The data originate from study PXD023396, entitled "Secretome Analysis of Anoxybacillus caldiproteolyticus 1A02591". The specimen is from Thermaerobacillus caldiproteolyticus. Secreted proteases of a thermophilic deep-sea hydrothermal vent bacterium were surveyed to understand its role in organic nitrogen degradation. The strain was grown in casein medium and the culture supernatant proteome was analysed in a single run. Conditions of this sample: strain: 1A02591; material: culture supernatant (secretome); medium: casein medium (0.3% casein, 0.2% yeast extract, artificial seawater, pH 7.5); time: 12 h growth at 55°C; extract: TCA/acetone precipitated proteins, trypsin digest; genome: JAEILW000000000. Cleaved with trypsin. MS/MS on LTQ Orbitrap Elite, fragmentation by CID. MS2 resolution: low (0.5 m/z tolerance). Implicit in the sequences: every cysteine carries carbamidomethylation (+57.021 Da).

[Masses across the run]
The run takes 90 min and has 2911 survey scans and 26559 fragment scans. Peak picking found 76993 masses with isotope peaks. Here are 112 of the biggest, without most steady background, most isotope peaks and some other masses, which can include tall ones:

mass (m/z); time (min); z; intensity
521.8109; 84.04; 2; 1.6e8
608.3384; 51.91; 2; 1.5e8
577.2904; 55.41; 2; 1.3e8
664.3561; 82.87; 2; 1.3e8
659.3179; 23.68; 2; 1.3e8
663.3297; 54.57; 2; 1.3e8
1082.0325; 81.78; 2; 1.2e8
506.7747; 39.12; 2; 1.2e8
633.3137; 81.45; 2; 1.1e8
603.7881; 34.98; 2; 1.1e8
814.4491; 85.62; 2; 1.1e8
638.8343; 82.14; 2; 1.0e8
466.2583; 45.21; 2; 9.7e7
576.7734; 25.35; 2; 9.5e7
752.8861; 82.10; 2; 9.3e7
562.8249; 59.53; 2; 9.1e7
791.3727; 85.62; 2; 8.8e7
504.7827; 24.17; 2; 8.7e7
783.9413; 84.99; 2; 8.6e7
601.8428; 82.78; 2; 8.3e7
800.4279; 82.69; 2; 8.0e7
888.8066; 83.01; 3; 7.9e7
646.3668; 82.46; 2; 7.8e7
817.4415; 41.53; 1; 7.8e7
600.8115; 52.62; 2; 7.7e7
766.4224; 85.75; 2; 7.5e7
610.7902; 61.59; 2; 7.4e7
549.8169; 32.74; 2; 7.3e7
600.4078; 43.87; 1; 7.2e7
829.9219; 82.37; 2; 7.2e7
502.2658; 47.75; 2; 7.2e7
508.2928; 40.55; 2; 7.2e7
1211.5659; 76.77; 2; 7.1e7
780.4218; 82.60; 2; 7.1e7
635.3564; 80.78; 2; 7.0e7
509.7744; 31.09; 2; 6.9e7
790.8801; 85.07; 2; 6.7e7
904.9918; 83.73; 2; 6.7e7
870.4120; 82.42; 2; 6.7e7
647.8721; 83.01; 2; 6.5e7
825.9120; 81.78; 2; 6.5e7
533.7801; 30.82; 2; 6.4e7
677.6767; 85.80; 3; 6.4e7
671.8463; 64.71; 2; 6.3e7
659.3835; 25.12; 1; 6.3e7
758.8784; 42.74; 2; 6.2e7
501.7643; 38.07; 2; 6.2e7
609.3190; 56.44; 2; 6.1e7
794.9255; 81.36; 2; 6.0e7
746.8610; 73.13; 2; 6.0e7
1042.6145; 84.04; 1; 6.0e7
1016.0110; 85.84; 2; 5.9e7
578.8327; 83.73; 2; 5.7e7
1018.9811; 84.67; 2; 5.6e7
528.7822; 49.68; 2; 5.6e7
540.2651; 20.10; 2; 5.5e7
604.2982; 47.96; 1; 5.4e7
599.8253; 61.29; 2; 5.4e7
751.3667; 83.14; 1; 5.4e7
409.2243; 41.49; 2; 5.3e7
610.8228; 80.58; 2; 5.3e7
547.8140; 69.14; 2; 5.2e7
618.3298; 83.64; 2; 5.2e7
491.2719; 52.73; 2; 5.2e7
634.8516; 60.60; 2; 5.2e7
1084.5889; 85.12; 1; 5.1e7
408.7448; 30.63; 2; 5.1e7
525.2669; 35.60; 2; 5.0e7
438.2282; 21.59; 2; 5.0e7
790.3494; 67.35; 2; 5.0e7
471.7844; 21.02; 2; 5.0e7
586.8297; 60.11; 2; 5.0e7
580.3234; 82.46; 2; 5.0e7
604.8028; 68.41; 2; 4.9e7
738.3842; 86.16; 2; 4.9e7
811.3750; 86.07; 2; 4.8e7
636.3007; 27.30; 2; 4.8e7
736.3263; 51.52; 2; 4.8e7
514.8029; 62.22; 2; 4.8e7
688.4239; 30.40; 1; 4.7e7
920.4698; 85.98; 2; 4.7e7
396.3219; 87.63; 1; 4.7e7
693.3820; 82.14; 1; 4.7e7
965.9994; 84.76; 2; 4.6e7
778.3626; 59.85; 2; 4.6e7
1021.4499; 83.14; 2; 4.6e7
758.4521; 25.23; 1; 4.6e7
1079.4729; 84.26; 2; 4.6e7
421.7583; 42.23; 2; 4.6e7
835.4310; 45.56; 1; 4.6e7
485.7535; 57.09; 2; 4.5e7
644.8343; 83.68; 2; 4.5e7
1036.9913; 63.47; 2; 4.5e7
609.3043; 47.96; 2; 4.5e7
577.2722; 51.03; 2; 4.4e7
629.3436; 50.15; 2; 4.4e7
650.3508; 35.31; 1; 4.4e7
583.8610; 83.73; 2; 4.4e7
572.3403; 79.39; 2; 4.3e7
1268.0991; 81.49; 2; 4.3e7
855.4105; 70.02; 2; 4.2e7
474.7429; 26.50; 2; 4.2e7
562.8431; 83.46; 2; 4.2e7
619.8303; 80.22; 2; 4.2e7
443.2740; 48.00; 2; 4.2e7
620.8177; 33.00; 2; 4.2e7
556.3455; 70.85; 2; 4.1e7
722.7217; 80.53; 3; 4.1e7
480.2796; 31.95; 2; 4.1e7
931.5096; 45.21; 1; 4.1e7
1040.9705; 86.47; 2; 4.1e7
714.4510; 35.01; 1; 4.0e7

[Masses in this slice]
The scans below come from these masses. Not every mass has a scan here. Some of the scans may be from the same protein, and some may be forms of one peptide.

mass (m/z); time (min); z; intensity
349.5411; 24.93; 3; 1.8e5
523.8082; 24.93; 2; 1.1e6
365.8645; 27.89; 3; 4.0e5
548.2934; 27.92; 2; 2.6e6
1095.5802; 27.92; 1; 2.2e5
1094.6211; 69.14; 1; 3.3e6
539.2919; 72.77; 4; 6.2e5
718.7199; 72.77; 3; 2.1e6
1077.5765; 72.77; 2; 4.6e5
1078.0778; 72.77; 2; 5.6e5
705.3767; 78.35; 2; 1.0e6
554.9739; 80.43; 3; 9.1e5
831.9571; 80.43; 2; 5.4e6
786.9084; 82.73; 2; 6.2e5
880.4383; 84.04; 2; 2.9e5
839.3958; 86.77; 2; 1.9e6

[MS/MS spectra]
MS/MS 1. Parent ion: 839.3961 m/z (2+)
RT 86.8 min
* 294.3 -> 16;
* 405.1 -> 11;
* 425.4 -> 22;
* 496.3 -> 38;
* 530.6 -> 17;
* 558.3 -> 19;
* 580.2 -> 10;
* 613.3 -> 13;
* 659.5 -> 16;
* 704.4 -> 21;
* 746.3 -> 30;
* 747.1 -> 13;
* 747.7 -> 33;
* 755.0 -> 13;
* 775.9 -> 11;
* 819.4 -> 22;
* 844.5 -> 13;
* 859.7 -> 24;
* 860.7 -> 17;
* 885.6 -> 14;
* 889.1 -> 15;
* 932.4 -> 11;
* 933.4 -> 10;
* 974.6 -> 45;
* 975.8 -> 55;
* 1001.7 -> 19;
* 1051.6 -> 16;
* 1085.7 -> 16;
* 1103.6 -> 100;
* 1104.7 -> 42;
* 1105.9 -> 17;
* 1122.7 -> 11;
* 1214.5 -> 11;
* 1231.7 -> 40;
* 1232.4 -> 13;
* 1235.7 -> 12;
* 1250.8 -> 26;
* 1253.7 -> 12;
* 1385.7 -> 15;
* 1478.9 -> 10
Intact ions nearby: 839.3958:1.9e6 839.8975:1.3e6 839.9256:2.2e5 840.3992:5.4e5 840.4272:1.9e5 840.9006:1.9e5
Peak identities: 294.3 y2+ +FK, 425.4 y3+ +M, 496.3 y4+ +A, 659.5 y5+ +Y, 746.3 y6+ +S, 859.7 y7+ +L, 974.6 y8+ +D, 1103.6 y9+ +E, 1231.7 y10+ +Q, 704.4 b6+, 819.4 b7+ +D, 932.4 b8+ +L, 1253.7 b11+ +SYA, 558.3 b5-NH3+, 1235.7 b11-H2O+, 1104.7 y9+ M+1
Peptide matches:
#1 LGFEQEDLSYAMFK (very strong)
From: Xaa-Pro aminopeptidase (HNR31_000184, A0A7V9Z3L7, Thermaerobacillus caldiproteolyticus)

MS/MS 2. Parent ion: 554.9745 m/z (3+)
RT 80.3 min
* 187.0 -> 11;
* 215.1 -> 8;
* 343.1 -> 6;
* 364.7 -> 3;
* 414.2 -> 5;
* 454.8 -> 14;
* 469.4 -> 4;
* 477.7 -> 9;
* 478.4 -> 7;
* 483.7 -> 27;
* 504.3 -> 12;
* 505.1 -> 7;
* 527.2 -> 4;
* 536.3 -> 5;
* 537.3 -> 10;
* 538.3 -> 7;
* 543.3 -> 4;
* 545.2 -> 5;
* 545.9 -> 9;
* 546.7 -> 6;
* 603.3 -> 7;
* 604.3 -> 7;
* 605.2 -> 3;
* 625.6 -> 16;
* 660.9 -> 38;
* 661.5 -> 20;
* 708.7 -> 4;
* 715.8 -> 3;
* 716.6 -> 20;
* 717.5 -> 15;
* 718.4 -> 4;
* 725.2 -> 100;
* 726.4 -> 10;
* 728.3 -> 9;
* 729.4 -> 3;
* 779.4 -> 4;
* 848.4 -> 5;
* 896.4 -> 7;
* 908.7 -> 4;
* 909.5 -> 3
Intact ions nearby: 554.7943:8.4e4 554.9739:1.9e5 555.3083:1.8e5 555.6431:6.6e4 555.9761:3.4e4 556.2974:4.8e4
Peak identities: 908.7 y8+, 454.8 y8++, 504.3 y9++ +V, 660.9 y12++ +AEL, 725.2 y13++ +Q, 483.7 y13+++, 215.1 b2+ +DV, 343.1 b3+ +Q, 414.2 b4+ +A, 543.3 b5+ +E, 187.0 a2+, 625.6 y11++ or y5+
Peptide matches:
#1 DVQAELVPVSHVIEK (very strong)
From: Xaa-Pro aminopeptidase (HNR31_000184, A0A7V9Z3L7, Thermaerobacillus caldiproteolyticus)

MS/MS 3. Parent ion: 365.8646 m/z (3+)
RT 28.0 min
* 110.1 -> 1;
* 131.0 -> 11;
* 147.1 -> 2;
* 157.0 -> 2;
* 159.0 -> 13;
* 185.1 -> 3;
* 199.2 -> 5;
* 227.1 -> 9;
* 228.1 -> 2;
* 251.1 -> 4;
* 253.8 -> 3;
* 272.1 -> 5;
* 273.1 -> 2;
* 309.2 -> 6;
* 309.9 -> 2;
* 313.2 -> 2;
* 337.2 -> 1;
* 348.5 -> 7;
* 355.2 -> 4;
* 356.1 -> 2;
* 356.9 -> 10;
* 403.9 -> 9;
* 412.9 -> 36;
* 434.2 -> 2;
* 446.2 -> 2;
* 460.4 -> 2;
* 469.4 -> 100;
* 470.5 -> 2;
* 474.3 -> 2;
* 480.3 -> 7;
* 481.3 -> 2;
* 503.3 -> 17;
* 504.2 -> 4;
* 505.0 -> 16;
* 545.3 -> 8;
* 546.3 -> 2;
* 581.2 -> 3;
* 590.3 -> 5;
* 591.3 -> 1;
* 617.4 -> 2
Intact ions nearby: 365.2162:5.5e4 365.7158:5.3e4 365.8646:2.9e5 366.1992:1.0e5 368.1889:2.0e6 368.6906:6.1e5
Peak identities: 434.2 y4+, 590.3 y6+ +GV, 412.9 y8++ +PH, 469.4 y9++ +L, 505.0 y10++ +A, 159.0 b2+ +SA, 272.1 b3+ +L, 253.8 b5++ +PH, 403.9 y8-H2O++, 545.3 b6-H2O+, 131.0 a2+, 546.3 b6-H2O+ M+1, 591.3 y6+ M+1
Peptide matches:
#1 SALPHGVATDK (very strong)
From: Xaa-Pro aminopeptidase (HNR31_000184, A0A7V9Z3L7, Thermaerobacillus caldiproteolyticus)

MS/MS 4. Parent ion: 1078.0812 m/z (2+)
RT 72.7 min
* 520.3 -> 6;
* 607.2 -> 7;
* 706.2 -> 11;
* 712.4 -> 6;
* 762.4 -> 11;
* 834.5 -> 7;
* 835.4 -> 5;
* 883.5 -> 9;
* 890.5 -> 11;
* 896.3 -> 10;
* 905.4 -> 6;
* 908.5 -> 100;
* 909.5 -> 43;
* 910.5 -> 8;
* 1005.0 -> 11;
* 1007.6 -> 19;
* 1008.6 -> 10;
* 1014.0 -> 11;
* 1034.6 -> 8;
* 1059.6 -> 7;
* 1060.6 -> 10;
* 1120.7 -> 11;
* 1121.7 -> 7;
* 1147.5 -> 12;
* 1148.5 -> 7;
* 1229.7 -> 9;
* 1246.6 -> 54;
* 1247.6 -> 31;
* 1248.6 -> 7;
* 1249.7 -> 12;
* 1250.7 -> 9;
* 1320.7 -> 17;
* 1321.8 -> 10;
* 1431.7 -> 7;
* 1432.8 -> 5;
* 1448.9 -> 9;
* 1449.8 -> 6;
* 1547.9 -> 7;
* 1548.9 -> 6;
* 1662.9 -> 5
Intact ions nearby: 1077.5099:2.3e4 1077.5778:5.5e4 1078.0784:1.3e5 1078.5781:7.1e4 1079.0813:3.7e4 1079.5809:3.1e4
Peak identities: 712.4 y6+, 908.5 y8+ +PV, 1007.6 y9+ +V, 1120.7 y10+ +L, 1249.7 y11+ +E, 1320.7 y12+ +A, 1448.9 y13+ +Q, 1547.9 y14+ +V, 1662.9 y15+ +D, 896.3 y16++ +K, 607.2 b5+, 706.2 b6+ +V, 834.5 b7+ +Q, 905.4 b8+ +A, 1034.6 b9+ +E, 1147.5 b10+ +L, 1246.6 b11+ +V, 883.5 b16++, 890.5 y8-H2O+, 1431.7 y13-NH3+, 1229.7 b11-NH3+, 835.4 b7+ M+1, 909.5 y8+ M+1, 1008.6 y9+ M+1, 1121.7 y10+ M+1, 1148.5 b10+ M+1, 1247.6 b11+ M+1, 1250.7 y11+ M+1, 1321.8 y12+ M+1, 1432.8 y13-NH3+ M+1, 1449.8 y13+ M+1, 1548.9 y14+ M+1
Peptide matches:
#1 AYEKDVQAELVPVSHVIEK via the M+1 peak (very strong)
From: Xaa-Pro aminopeptidase (HNR31_000184, A0A7V9Z3L7, Thermaerobacillus caldiproteolyticus)

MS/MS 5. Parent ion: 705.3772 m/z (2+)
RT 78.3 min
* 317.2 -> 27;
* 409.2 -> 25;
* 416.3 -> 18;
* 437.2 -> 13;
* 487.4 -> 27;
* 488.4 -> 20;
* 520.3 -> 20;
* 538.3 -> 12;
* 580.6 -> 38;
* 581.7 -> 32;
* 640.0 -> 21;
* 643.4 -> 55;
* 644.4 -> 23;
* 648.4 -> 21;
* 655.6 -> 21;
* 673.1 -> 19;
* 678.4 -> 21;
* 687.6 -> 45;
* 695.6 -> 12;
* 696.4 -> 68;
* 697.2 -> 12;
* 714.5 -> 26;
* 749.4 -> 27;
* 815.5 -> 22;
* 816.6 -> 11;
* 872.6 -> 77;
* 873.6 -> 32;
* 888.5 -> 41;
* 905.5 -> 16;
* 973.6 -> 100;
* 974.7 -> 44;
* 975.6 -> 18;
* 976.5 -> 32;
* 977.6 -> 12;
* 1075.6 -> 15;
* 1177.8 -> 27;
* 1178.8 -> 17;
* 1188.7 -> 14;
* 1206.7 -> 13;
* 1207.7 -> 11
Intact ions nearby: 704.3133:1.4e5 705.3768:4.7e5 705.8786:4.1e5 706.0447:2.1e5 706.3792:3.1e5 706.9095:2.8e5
Peak identities: 317.2 y3+ +IGK, 416.3 y4+ +V, 487.4 y5+ +A, 643.4 y7+ +GV, 714.5 y8+ +A, 815.5 y9+ +T, 872.6 y10+ +G, 973.6 y11+ +T, 1177.8 y13+ +GF, 640.0 y14++ +T, 437.2 b4+, 538.3 b5+ +T, 1206.7 b13+, 520.3 b5-H2O+, 678.4 b7-H2O+, 749.4 b8-H2O+, 905.5 b10-H2O+, 976.5 b11-H2O+, 1075.6 b12-H2O+, 1188.7 b13-H2O+, 409.2 a4+, 696.4 precursor-H2O++, 644.4 y7+ M+1, 816.6 y9+ M+1, 873.6 y10+ M+1, 974.7 y11+ M+1, 977.6 b11-H2O+ M+1, 1178.8 y13+ M+1, 1207.7 b13+ M+1
Peptide matches:
#1 MTGFTGTAGVAVIGK (very strong)
From: Xaa-Pro aminopeptidase (HNR31_000184, A0A7V9Z3L7, Thermaerobacillus caldiproteolyticus)

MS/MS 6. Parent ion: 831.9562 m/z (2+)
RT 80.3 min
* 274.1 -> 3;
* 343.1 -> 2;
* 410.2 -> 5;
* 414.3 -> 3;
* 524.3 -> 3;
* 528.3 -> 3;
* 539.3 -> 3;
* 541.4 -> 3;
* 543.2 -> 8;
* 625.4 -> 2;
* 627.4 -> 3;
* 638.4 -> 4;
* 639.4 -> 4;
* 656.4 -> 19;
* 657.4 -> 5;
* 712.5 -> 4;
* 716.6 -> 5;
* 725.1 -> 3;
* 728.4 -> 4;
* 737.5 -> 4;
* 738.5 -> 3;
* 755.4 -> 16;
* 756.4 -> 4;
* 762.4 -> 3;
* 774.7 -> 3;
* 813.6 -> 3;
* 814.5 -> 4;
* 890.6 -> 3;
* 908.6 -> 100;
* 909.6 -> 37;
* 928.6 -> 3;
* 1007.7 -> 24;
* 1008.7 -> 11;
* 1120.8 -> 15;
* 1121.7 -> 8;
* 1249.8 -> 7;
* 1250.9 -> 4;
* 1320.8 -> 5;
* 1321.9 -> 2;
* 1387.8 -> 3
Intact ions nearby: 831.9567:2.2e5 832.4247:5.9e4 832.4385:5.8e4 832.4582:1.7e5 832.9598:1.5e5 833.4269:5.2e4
Same neutral mass as scan 2, at another charge and at about the same time. Recurring here: scan 2's b3+, b4+, b5+, y8+ and y13++.
Peak identities: 625.4 y5+, 712.5 y6+ +S, 908.6 y8+ +PV, 1007.7 y9+ +V, 1120.8 y10+ +L, 1249.8 y11+ +E, 1320.8 y12+ +A, 725.1 y13++ +Q, 774.7 y14++ +V, 343.1 b3+ +DVQ, 414.3 b4+ +A, 543.2 b5+ +E, 656.4 b6+ +L, 755.4 b7+ +V, 1387.8 b13+, 890.6 y8-H2O+, 638.4 b6-H2O+, 737.5 b7-H2O+, 657.4 b6+ M+1, 756.4 b7+ M+1, 909.6 y8+ M+1, 1008.7 y9+ M+1, 1121.7 y10+ M+1, 1250.9 y11+ M+1, 1321.9 y12+ M+1
Peptide matches:
#1 DVQAELVPVSHVIEK (very strong)
From: Xaa-Pro aminopeptidase (HNR31_000184, A0A7V9Z3L7, Thermaerobacillus caldiproteolyticus)

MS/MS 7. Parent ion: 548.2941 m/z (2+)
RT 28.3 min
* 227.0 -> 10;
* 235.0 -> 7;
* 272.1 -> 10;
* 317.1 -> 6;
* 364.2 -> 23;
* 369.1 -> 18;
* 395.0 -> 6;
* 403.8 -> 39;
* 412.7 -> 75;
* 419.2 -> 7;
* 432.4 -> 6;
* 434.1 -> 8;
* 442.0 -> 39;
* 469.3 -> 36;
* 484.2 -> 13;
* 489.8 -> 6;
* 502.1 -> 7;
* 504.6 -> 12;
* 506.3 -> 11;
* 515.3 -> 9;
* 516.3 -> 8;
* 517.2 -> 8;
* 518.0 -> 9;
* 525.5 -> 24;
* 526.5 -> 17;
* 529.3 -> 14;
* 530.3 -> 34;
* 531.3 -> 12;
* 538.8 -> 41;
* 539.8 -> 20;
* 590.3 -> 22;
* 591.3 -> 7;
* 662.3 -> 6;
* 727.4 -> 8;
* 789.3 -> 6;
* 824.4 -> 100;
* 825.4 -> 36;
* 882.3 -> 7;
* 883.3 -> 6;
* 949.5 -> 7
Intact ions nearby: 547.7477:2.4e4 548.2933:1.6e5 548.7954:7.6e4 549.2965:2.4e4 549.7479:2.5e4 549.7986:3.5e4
Same neutral mass as scan 3, in a different charge state and at about the same time. Shared peaks include scan 3's b3+, y4+, y6+, y8++ and y9++.
Peak identities: 434.1 y4+, 590.3 y6+ +GV, 727.4 y7+ +H, 364.2 y7++, 824.4 y8+ +P, 412.7 y8++, 469.3 y9++ +L, 272.1 b3+ +SAL, 369.1 b4+ +P, 506.3 b5+ +H, 662.3 b7+ +GV, 949.5 b10+ +ATD, 515.3 y5-H2O+, 591.3 y6+ M+1, 825.4 y8+ M+1
Peptide matches:
#1 SALPHGVATDK (very strong)
From: Xaa-Pro aminopeptidase (HNR31_000184, A0A7V9Z3L7, Thermaerobacillus caldiproteolyticus)

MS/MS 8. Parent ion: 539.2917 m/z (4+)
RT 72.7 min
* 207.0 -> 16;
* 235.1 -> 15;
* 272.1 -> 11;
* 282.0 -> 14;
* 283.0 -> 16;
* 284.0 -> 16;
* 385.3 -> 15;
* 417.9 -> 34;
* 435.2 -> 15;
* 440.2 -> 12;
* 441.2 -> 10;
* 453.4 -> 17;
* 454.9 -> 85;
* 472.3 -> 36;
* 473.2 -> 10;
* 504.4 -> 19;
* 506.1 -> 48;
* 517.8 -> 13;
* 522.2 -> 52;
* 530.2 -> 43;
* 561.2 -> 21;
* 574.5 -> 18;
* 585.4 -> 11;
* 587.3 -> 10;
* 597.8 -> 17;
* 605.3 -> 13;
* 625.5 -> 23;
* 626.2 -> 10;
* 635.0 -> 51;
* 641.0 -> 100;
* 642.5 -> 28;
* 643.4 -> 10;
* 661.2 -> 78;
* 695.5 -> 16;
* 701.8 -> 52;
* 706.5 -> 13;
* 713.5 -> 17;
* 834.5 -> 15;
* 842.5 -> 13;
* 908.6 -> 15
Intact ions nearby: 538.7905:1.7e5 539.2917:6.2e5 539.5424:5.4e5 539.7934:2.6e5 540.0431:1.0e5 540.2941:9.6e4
Against scan 2, this peptide measures about 491.24 Da heavier. Recurring here: scan 2's y8+, y8++, y9++ and y12++. Moved by the same mass: that scan's b2+ to 706.5 (b6+ here), b3+ to 834.5 (b7+ here).
Peak identities: 908.6 y8+, 454.9 y8++, 504.4 y9++ +V, 561.2 y10++ +L, 661.2 y12++ +AE, 641.0 y17+++, 235.1 b2+ +AY, 706.5 b6+, 834.5 b7+ +Q, 417.9 b7++, 453.4 b8++ +A, 517.8 b9++ +E, 574.5 b10++ +L, 207.0 a2+, 625.5 y5+ or y11++, 695.5 y6-NH3+ or y18+++
Peptide matches:
#1 AYEKDVQAELVPVSHVIEK (very strong)
From: Xaa-Pro aminopeptidase (HNR31_000184, A0A7V9Z3L7, Thermaerobacillus caldiproteolyticus)

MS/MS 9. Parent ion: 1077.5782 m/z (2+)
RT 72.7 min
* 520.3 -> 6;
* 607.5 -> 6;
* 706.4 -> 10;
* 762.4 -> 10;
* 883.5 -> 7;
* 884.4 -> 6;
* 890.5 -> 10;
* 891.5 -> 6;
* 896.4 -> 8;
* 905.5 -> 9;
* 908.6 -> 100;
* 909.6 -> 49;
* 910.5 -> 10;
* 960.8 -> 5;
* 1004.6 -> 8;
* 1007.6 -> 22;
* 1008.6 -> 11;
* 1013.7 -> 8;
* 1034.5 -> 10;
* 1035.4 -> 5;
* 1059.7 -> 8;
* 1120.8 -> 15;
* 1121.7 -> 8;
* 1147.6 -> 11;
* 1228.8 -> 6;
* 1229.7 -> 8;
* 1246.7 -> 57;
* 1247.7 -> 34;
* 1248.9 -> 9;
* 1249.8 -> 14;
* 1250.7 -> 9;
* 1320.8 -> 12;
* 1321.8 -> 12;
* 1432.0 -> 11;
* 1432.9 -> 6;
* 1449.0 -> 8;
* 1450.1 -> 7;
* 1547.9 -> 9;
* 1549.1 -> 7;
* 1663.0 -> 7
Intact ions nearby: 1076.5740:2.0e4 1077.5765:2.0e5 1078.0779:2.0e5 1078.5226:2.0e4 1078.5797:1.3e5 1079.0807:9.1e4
Compared with scan 2, this peptide measures about 491.24 Da heavier. Shared peaks include scan 2's y8+. Moved by the same mass: that scan's b2+ to 706.4 (b6+ here), b4+ to 905.5 (b8+ here), b5+ to 1034.5 (b9+ here).
Peak identities: 908.6 y8+, 1007.6 y9+ +V, 1120.8 y10+ +L, 1249.8 y11+ +E, 1320.8 y12+ +A, 1449.0 y13+ +Q, 1547.9 y14+ +V, 1663.0 y15+ +D, 896.4 y16++ +K, 960.8 y17++ +E, 706.4 b6+, 905.5 b8+ +QA, 1034.5 b9+ +E, 1147.6 b10+ +L, 1246.7 b11+ +V, 883.5 b16++, 1004.6 b18++ +IE, 890.5 y8-H2O+, 1228.8 b11-H2O+, 1229.7 b11-NH3+, 909.6 y8+ M+1, 1008.6 y9+ M+1, 1035.4 b9+ M+1, 1121.7 y10+ M+1, 1247.7 b11+ M+1, 1250.7 y11+ M+1, 1321.8 y12+ M+1, 1450.1 y13+ M+1
Peptide matches:
#1 AYEKDVQAELVPVSHVIEK (very strong)
From: Xaa-Pro aminopeptidase (HNR31_000184, A0A7V9Z3L7, Thermaerobacillus caldiproteolyticus)

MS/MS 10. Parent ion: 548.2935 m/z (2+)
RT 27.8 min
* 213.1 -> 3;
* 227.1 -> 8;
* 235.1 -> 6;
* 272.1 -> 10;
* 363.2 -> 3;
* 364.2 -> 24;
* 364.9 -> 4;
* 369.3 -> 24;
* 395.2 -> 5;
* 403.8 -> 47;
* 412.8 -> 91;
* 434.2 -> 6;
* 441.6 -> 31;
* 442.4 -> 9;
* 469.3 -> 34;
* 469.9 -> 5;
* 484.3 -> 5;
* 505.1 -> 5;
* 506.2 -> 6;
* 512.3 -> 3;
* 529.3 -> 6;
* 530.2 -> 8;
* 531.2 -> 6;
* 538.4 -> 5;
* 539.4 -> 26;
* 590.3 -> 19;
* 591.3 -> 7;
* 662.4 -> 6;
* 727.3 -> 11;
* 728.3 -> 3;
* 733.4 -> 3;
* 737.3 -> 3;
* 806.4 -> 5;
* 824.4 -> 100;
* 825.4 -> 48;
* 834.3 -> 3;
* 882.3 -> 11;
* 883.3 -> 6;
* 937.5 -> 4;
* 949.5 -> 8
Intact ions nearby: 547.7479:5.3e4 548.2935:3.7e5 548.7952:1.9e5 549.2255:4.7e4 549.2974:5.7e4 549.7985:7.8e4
The same neutral mass as scan 3, at another charge and at about the same time. The peaks in common include that scan's b3+, y4+, y6+, y8++ and y9++.
Peak identities: 363.2 y3+ +TDK, 434.2 y4+ +A, 590.3 y6+ +GV, 727.3 y7+ +H, 364.2 y7++, 824.4 y8+ +P, 412.8 y8++, 937.5 y9+ +L, 469.3 y9++, 272.1 b3+ +SAL, 369.3 b4+ +P, 506.2 b5+ +H, 662.4 b7+ +GV, 733.4 b8+ +A, 949.5 b10+ +TD, 403.8 y8-H2O++, 539.4 precursor-H2O++, 591.3 y6+ M+1, 728.3 y7+ M+1, 825.4 y8+ M+1
Peptide matches:
#1 SALPHGVATDK (very strong)
From: Xaa-Pro aminopeptidase (HNR31_000184, A0A7V9Z3L7, Thermaerobacillus caldiproteolyticus)

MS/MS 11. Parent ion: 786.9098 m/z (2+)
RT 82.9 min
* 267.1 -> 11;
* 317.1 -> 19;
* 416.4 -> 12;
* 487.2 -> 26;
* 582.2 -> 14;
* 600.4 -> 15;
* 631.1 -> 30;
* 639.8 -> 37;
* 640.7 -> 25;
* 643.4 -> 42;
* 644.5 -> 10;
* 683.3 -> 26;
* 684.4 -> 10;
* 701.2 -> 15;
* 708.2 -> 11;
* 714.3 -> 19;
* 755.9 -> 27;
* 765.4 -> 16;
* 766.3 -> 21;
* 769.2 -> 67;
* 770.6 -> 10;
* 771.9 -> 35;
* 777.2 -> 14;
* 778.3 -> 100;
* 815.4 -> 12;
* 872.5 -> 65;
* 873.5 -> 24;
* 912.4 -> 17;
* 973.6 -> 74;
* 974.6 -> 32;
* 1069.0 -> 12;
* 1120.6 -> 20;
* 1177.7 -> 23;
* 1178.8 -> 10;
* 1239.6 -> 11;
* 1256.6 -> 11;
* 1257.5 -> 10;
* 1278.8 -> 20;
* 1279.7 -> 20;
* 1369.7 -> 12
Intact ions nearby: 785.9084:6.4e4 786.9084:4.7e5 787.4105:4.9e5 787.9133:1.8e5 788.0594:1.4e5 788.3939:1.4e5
Compared with scan 5, this peptide measures about 163.07 Da heavier. Shared peaks include that scan's y5+, y7+, y8+, y9+, y10+, y11+, y13+ and y14++. Shifted by that mass: that scan's b4+ to 600.4 (b5+ here), b5+ to 701.2 (b6+ here), b13+ to 1369.7 (b14+ here).
Peak identities: 317.1 y3+ +IGK, 416.4 y4+ +V, 487.2 y5+ +A, 643.4 y7+ +GV, 714.3 y8+ +A, 815.4 y9+ +T, 872.5 y10+ +G, 973.6 y11+ +T, 1120.6 y12+ +F, 1177.7 y13+ +G, 1278.8 y14+ +T, 639.8 y14++, 600.4 b5+, 701.2 b6+ +T, 1256.6 b13+, 1369.7 b14+ +I, 631.1 y14-H2O++, 582.2 b5-H2O+, 683.3 b6-H2O+, 912.4 b9-H2O+, 267.1 a2+, 778.3 precursor-H2O++, 644.5 y7+ M+1, 684.4 b6-H2O+ M+1, 873.5 y10+ M+1, 974.6 y11+ M+1, 1178.8 y13+ M+1, 1257.5 b13+ M+1, 1279.7 y14+ M+1
Peptide matches:
#1 YMTGFTGTAGVAVIGK (very strong)
From: Xaa-Pro aminopeptidase (HNR31_000184, A0A7V9Z3L7, Thermaerobacillus caldiproteolyticus)

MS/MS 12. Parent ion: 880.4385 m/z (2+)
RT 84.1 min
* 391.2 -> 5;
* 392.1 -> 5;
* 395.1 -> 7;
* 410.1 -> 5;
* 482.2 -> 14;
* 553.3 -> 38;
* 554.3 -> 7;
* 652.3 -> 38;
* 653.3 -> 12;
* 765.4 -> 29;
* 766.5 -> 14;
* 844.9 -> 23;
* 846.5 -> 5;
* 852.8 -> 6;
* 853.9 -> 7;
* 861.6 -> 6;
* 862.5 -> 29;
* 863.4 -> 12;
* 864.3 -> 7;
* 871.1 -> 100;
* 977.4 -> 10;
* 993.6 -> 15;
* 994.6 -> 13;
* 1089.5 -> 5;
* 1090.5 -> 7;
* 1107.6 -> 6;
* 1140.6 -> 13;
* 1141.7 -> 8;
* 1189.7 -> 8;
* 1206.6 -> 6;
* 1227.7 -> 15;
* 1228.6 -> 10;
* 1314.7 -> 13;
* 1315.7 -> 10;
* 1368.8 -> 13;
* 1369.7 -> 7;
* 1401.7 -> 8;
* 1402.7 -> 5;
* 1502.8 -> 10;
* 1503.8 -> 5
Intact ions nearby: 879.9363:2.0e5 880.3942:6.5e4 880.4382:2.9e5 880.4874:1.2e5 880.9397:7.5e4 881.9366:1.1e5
Peak identities: 395.1 y3+ +GYR, 482.2 y4+ +S, 553.3 y5+ +A, 652.3 y6+ +V, 765.4 y7+ +I, 993.6 y9+ +DI, 1140.6 y10+ +F, 1227.7 y11+ +S, 1314.7 y12+ +S, 1401.7 y13+ +S, 1502.8 y14+ +T, 1107.6 b11+, 1206.6 b12+ +V, 977.4 b10-NH3+, 1089.5 b11-H2O+, 1090.5 b11-NH3+, 1189.7 b12-NH3+, 871.1 precursor-H2O++, 554.3 y5+ M+1, 653.3 y6+ M+1, 766.5 y7+ M+1, 1141.7 y10+ M+1, 1228.6 y11+ M+1, 1315.7 y12+ M+1, 1402.7 y13+ M+1, 1503.8 y14+ M+1
Peptide matches:
#1 QGATSSSFDIIVASGYR via the M+1 peak (very strong)
From: Xaa-Pro aminopeptidase (HNR31_000184, A0A7V9Z3L7, Thermaerobacillus caldiproteolyticus)

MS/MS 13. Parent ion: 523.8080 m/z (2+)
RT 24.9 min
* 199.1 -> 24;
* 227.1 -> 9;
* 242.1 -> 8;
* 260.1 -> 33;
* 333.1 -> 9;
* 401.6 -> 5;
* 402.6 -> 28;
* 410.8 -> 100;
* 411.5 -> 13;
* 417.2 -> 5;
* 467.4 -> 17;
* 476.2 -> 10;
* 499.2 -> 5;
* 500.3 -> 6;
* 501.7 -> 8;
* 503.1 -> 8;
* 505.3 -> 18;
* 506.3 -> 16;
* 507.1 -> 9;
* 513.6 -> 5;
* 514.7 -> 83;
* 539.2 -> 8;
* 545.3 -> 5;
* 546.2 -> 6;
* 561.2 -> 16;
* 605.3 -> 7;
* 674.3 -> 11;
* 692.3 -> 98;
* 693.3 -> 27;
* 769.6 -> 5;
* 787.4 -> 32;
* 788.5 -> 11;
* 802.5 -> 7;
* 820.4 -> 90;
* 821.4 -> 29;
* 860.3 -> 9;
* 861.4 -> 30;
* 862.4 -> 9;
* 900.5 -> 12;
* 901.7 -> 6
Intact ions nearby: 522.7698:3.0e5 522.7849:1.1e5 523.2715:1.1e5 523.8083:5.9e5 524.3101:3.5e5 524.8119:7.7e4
Peak identities: 260.1 y2+ +IK, 476.2 y4+ +SE, 605.3 y5+ +E, 692.3 y6+ +S, 820.4 y7+ +K, 410.8 y7++, 467.4 y8++ +I, 227.1 b2+ +LI, 787.4 b7+, 900.5 b8+ +I, 242.1 y2-H2O+, 674.3 y6-H2O+, 802.5 y7-H2O+, 199.1 a2+, 514.7 precursor-H2O++, 693.3 y6+ M+1, 788.5 b7+ M+1, 821.4 y7+ M+1, 901.7 b8+ M+1
Peptide matches:
#1 LIKSESEIK (very strong)
From: Xaa-Pro aminopeptidase (HNR31_000184, A0A7V9Z3L7, Thermaerobacillus caldiproteolyticus)

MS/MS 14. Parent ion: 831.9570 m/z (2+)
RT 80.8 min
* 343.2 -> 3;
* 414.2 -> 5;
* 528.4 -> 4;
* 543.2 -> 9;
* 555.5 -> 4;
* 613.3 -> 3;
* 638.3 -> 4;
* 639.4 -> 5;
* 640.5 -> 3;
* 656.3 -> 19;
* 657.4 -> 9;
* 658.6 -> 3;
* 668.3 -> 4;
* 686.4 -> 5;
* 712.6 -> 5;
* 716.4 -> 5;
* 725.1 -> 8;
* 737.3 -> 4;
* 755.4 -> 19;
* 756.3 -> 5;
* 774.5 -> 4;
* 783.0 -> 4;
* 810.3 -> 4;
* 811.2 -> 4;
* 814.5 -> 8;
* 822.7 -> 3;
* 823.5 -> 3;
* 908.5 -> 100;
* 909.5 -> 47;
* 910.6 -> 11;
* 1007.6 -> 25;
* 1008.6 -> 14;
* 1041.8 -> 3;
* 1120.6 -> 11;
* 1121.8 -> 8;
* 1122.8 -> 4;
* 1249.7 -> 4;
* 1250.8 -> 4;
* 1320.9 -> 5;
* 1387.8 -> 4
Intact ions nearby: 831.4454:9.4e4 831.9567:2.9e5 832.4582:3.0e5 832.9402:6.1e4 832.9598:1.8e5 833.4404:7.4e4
Same precursor as scan 6. Recurring here: that scan's b13+, y6+, y8+, y9+, y10+, y11+, y13++ and y14++.
Peak identities: 712.6 y6+, 908.5 y8+ +PV, 1007.6 y9+ +V, 1120.6 y10+ +L, 1249.7 y11+ +E, 725.1 y13++ +QA, 774.5 y14++ +V, 343.2 b3+ +DVQ, 414.2 b4+ +A, 543.2 b5+ +E, 656.3 b6+ +L, 755.4 b7+ +V, 1387.8 b13+, 638.3 b6-H2O+, 737.3 b7-H2O+, 657.4 b6+ M+1, 756.3 b7+ M+1, 909.5 y8+ M+1, 1008.6 y9+ M+1, 1121.8 y10+ M+1, 1250.8 y11+ M+1
Peptide matches:
#1 DVQAELVPVSHVIEK (very strong)
From: Xaa-Pro aminopeptidase (HNR31_000184, A0A7V9Z3L7, Thermaerobacillus caldiproteolyticus)

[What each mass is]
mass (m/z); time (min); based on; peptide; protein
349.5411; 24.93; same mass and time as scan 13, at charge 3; LIKSESEIK; Xaa-Pro aminopeptidase (A0A7V9Z3L7)
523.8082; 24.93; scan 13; LIKSESEIK; Xaa-Pro aminopeptidase (A0A7V9Z3L7)
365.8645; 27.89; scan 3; SALPHGVATDK; Xaa-Pro aminopeptidase (A0A7V9Z3L7)
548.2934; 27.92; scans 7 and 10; SALPHGVATDK; Xaa-Pro aminopeptidase (A0A7V9Z3L7)
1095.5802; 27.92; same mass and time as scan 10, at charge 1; SALPHGVATDK; Xaa-Pro aminopeptidase (A0A7V9Z3L7)
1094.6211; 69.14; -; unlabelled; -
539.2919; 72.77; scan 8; AYEKDVQAELVPVSHVIEK; Xaa-Pro aminopeptidase (A0A7V9Z3L7)
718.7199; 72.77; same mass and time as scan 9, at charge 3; AYEKDVQAELVPVSHVIEK; Xaa-Pro aminopeptidase (A0A7V9Z3L7)
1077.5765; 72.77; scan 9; AYEKDVQAELVPVSHVIEK; Xaa-Pro aminopeptidase (A0A7V9Z3L7)
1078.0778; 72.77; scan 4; AYEKDVQAELVPVSHVIEK via the M+1 peak; Xaa-Pro aminopeptidase (A0A7V9Z3L7)
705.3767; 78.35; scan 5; MTGFTGTAGVAVIGK; Xaa-Pro aminopeptidase (A0A7V9Z3L7)
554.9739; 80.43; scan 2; DVQAELVPVSHVIEK; Xaa-Pro aminopeptidase (A0A7V9Z3L7)
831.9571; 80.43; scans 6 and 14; DVQAELVPVSHVIEK; Xaa-Pro aminopeptidase (A0A7V9Z3L7)
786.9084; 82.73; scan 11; YMTGFTGTAGVAVIGK; Xaa-Pro aminopeptidase (A0A7V9Z3L7)
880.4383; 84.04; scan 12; QGATSSSFDIIVASGYR via the M+1 peak; Xaa-Pro aminopeptidase (A0A7V9Z3L7)
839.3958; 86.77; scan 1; LGFEQEDLSYAMFK; Xaa-Pro aminopeptidase (A0A7V9Z3L7)

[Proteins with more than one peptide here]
- Scans 1, 2, 3, 4, 5, 6, 7, 8, 9, 10, 11, 12, 13 and 14: 8 peptides of Xaa-Pro aminopeptidase (HNR31_000184, A0A7V9Z3L7, Thermaerobacillus caldiproteolyticus). These scans cover residues 29-44, 91-123, 126-134 and 174-201 of its 353 residues.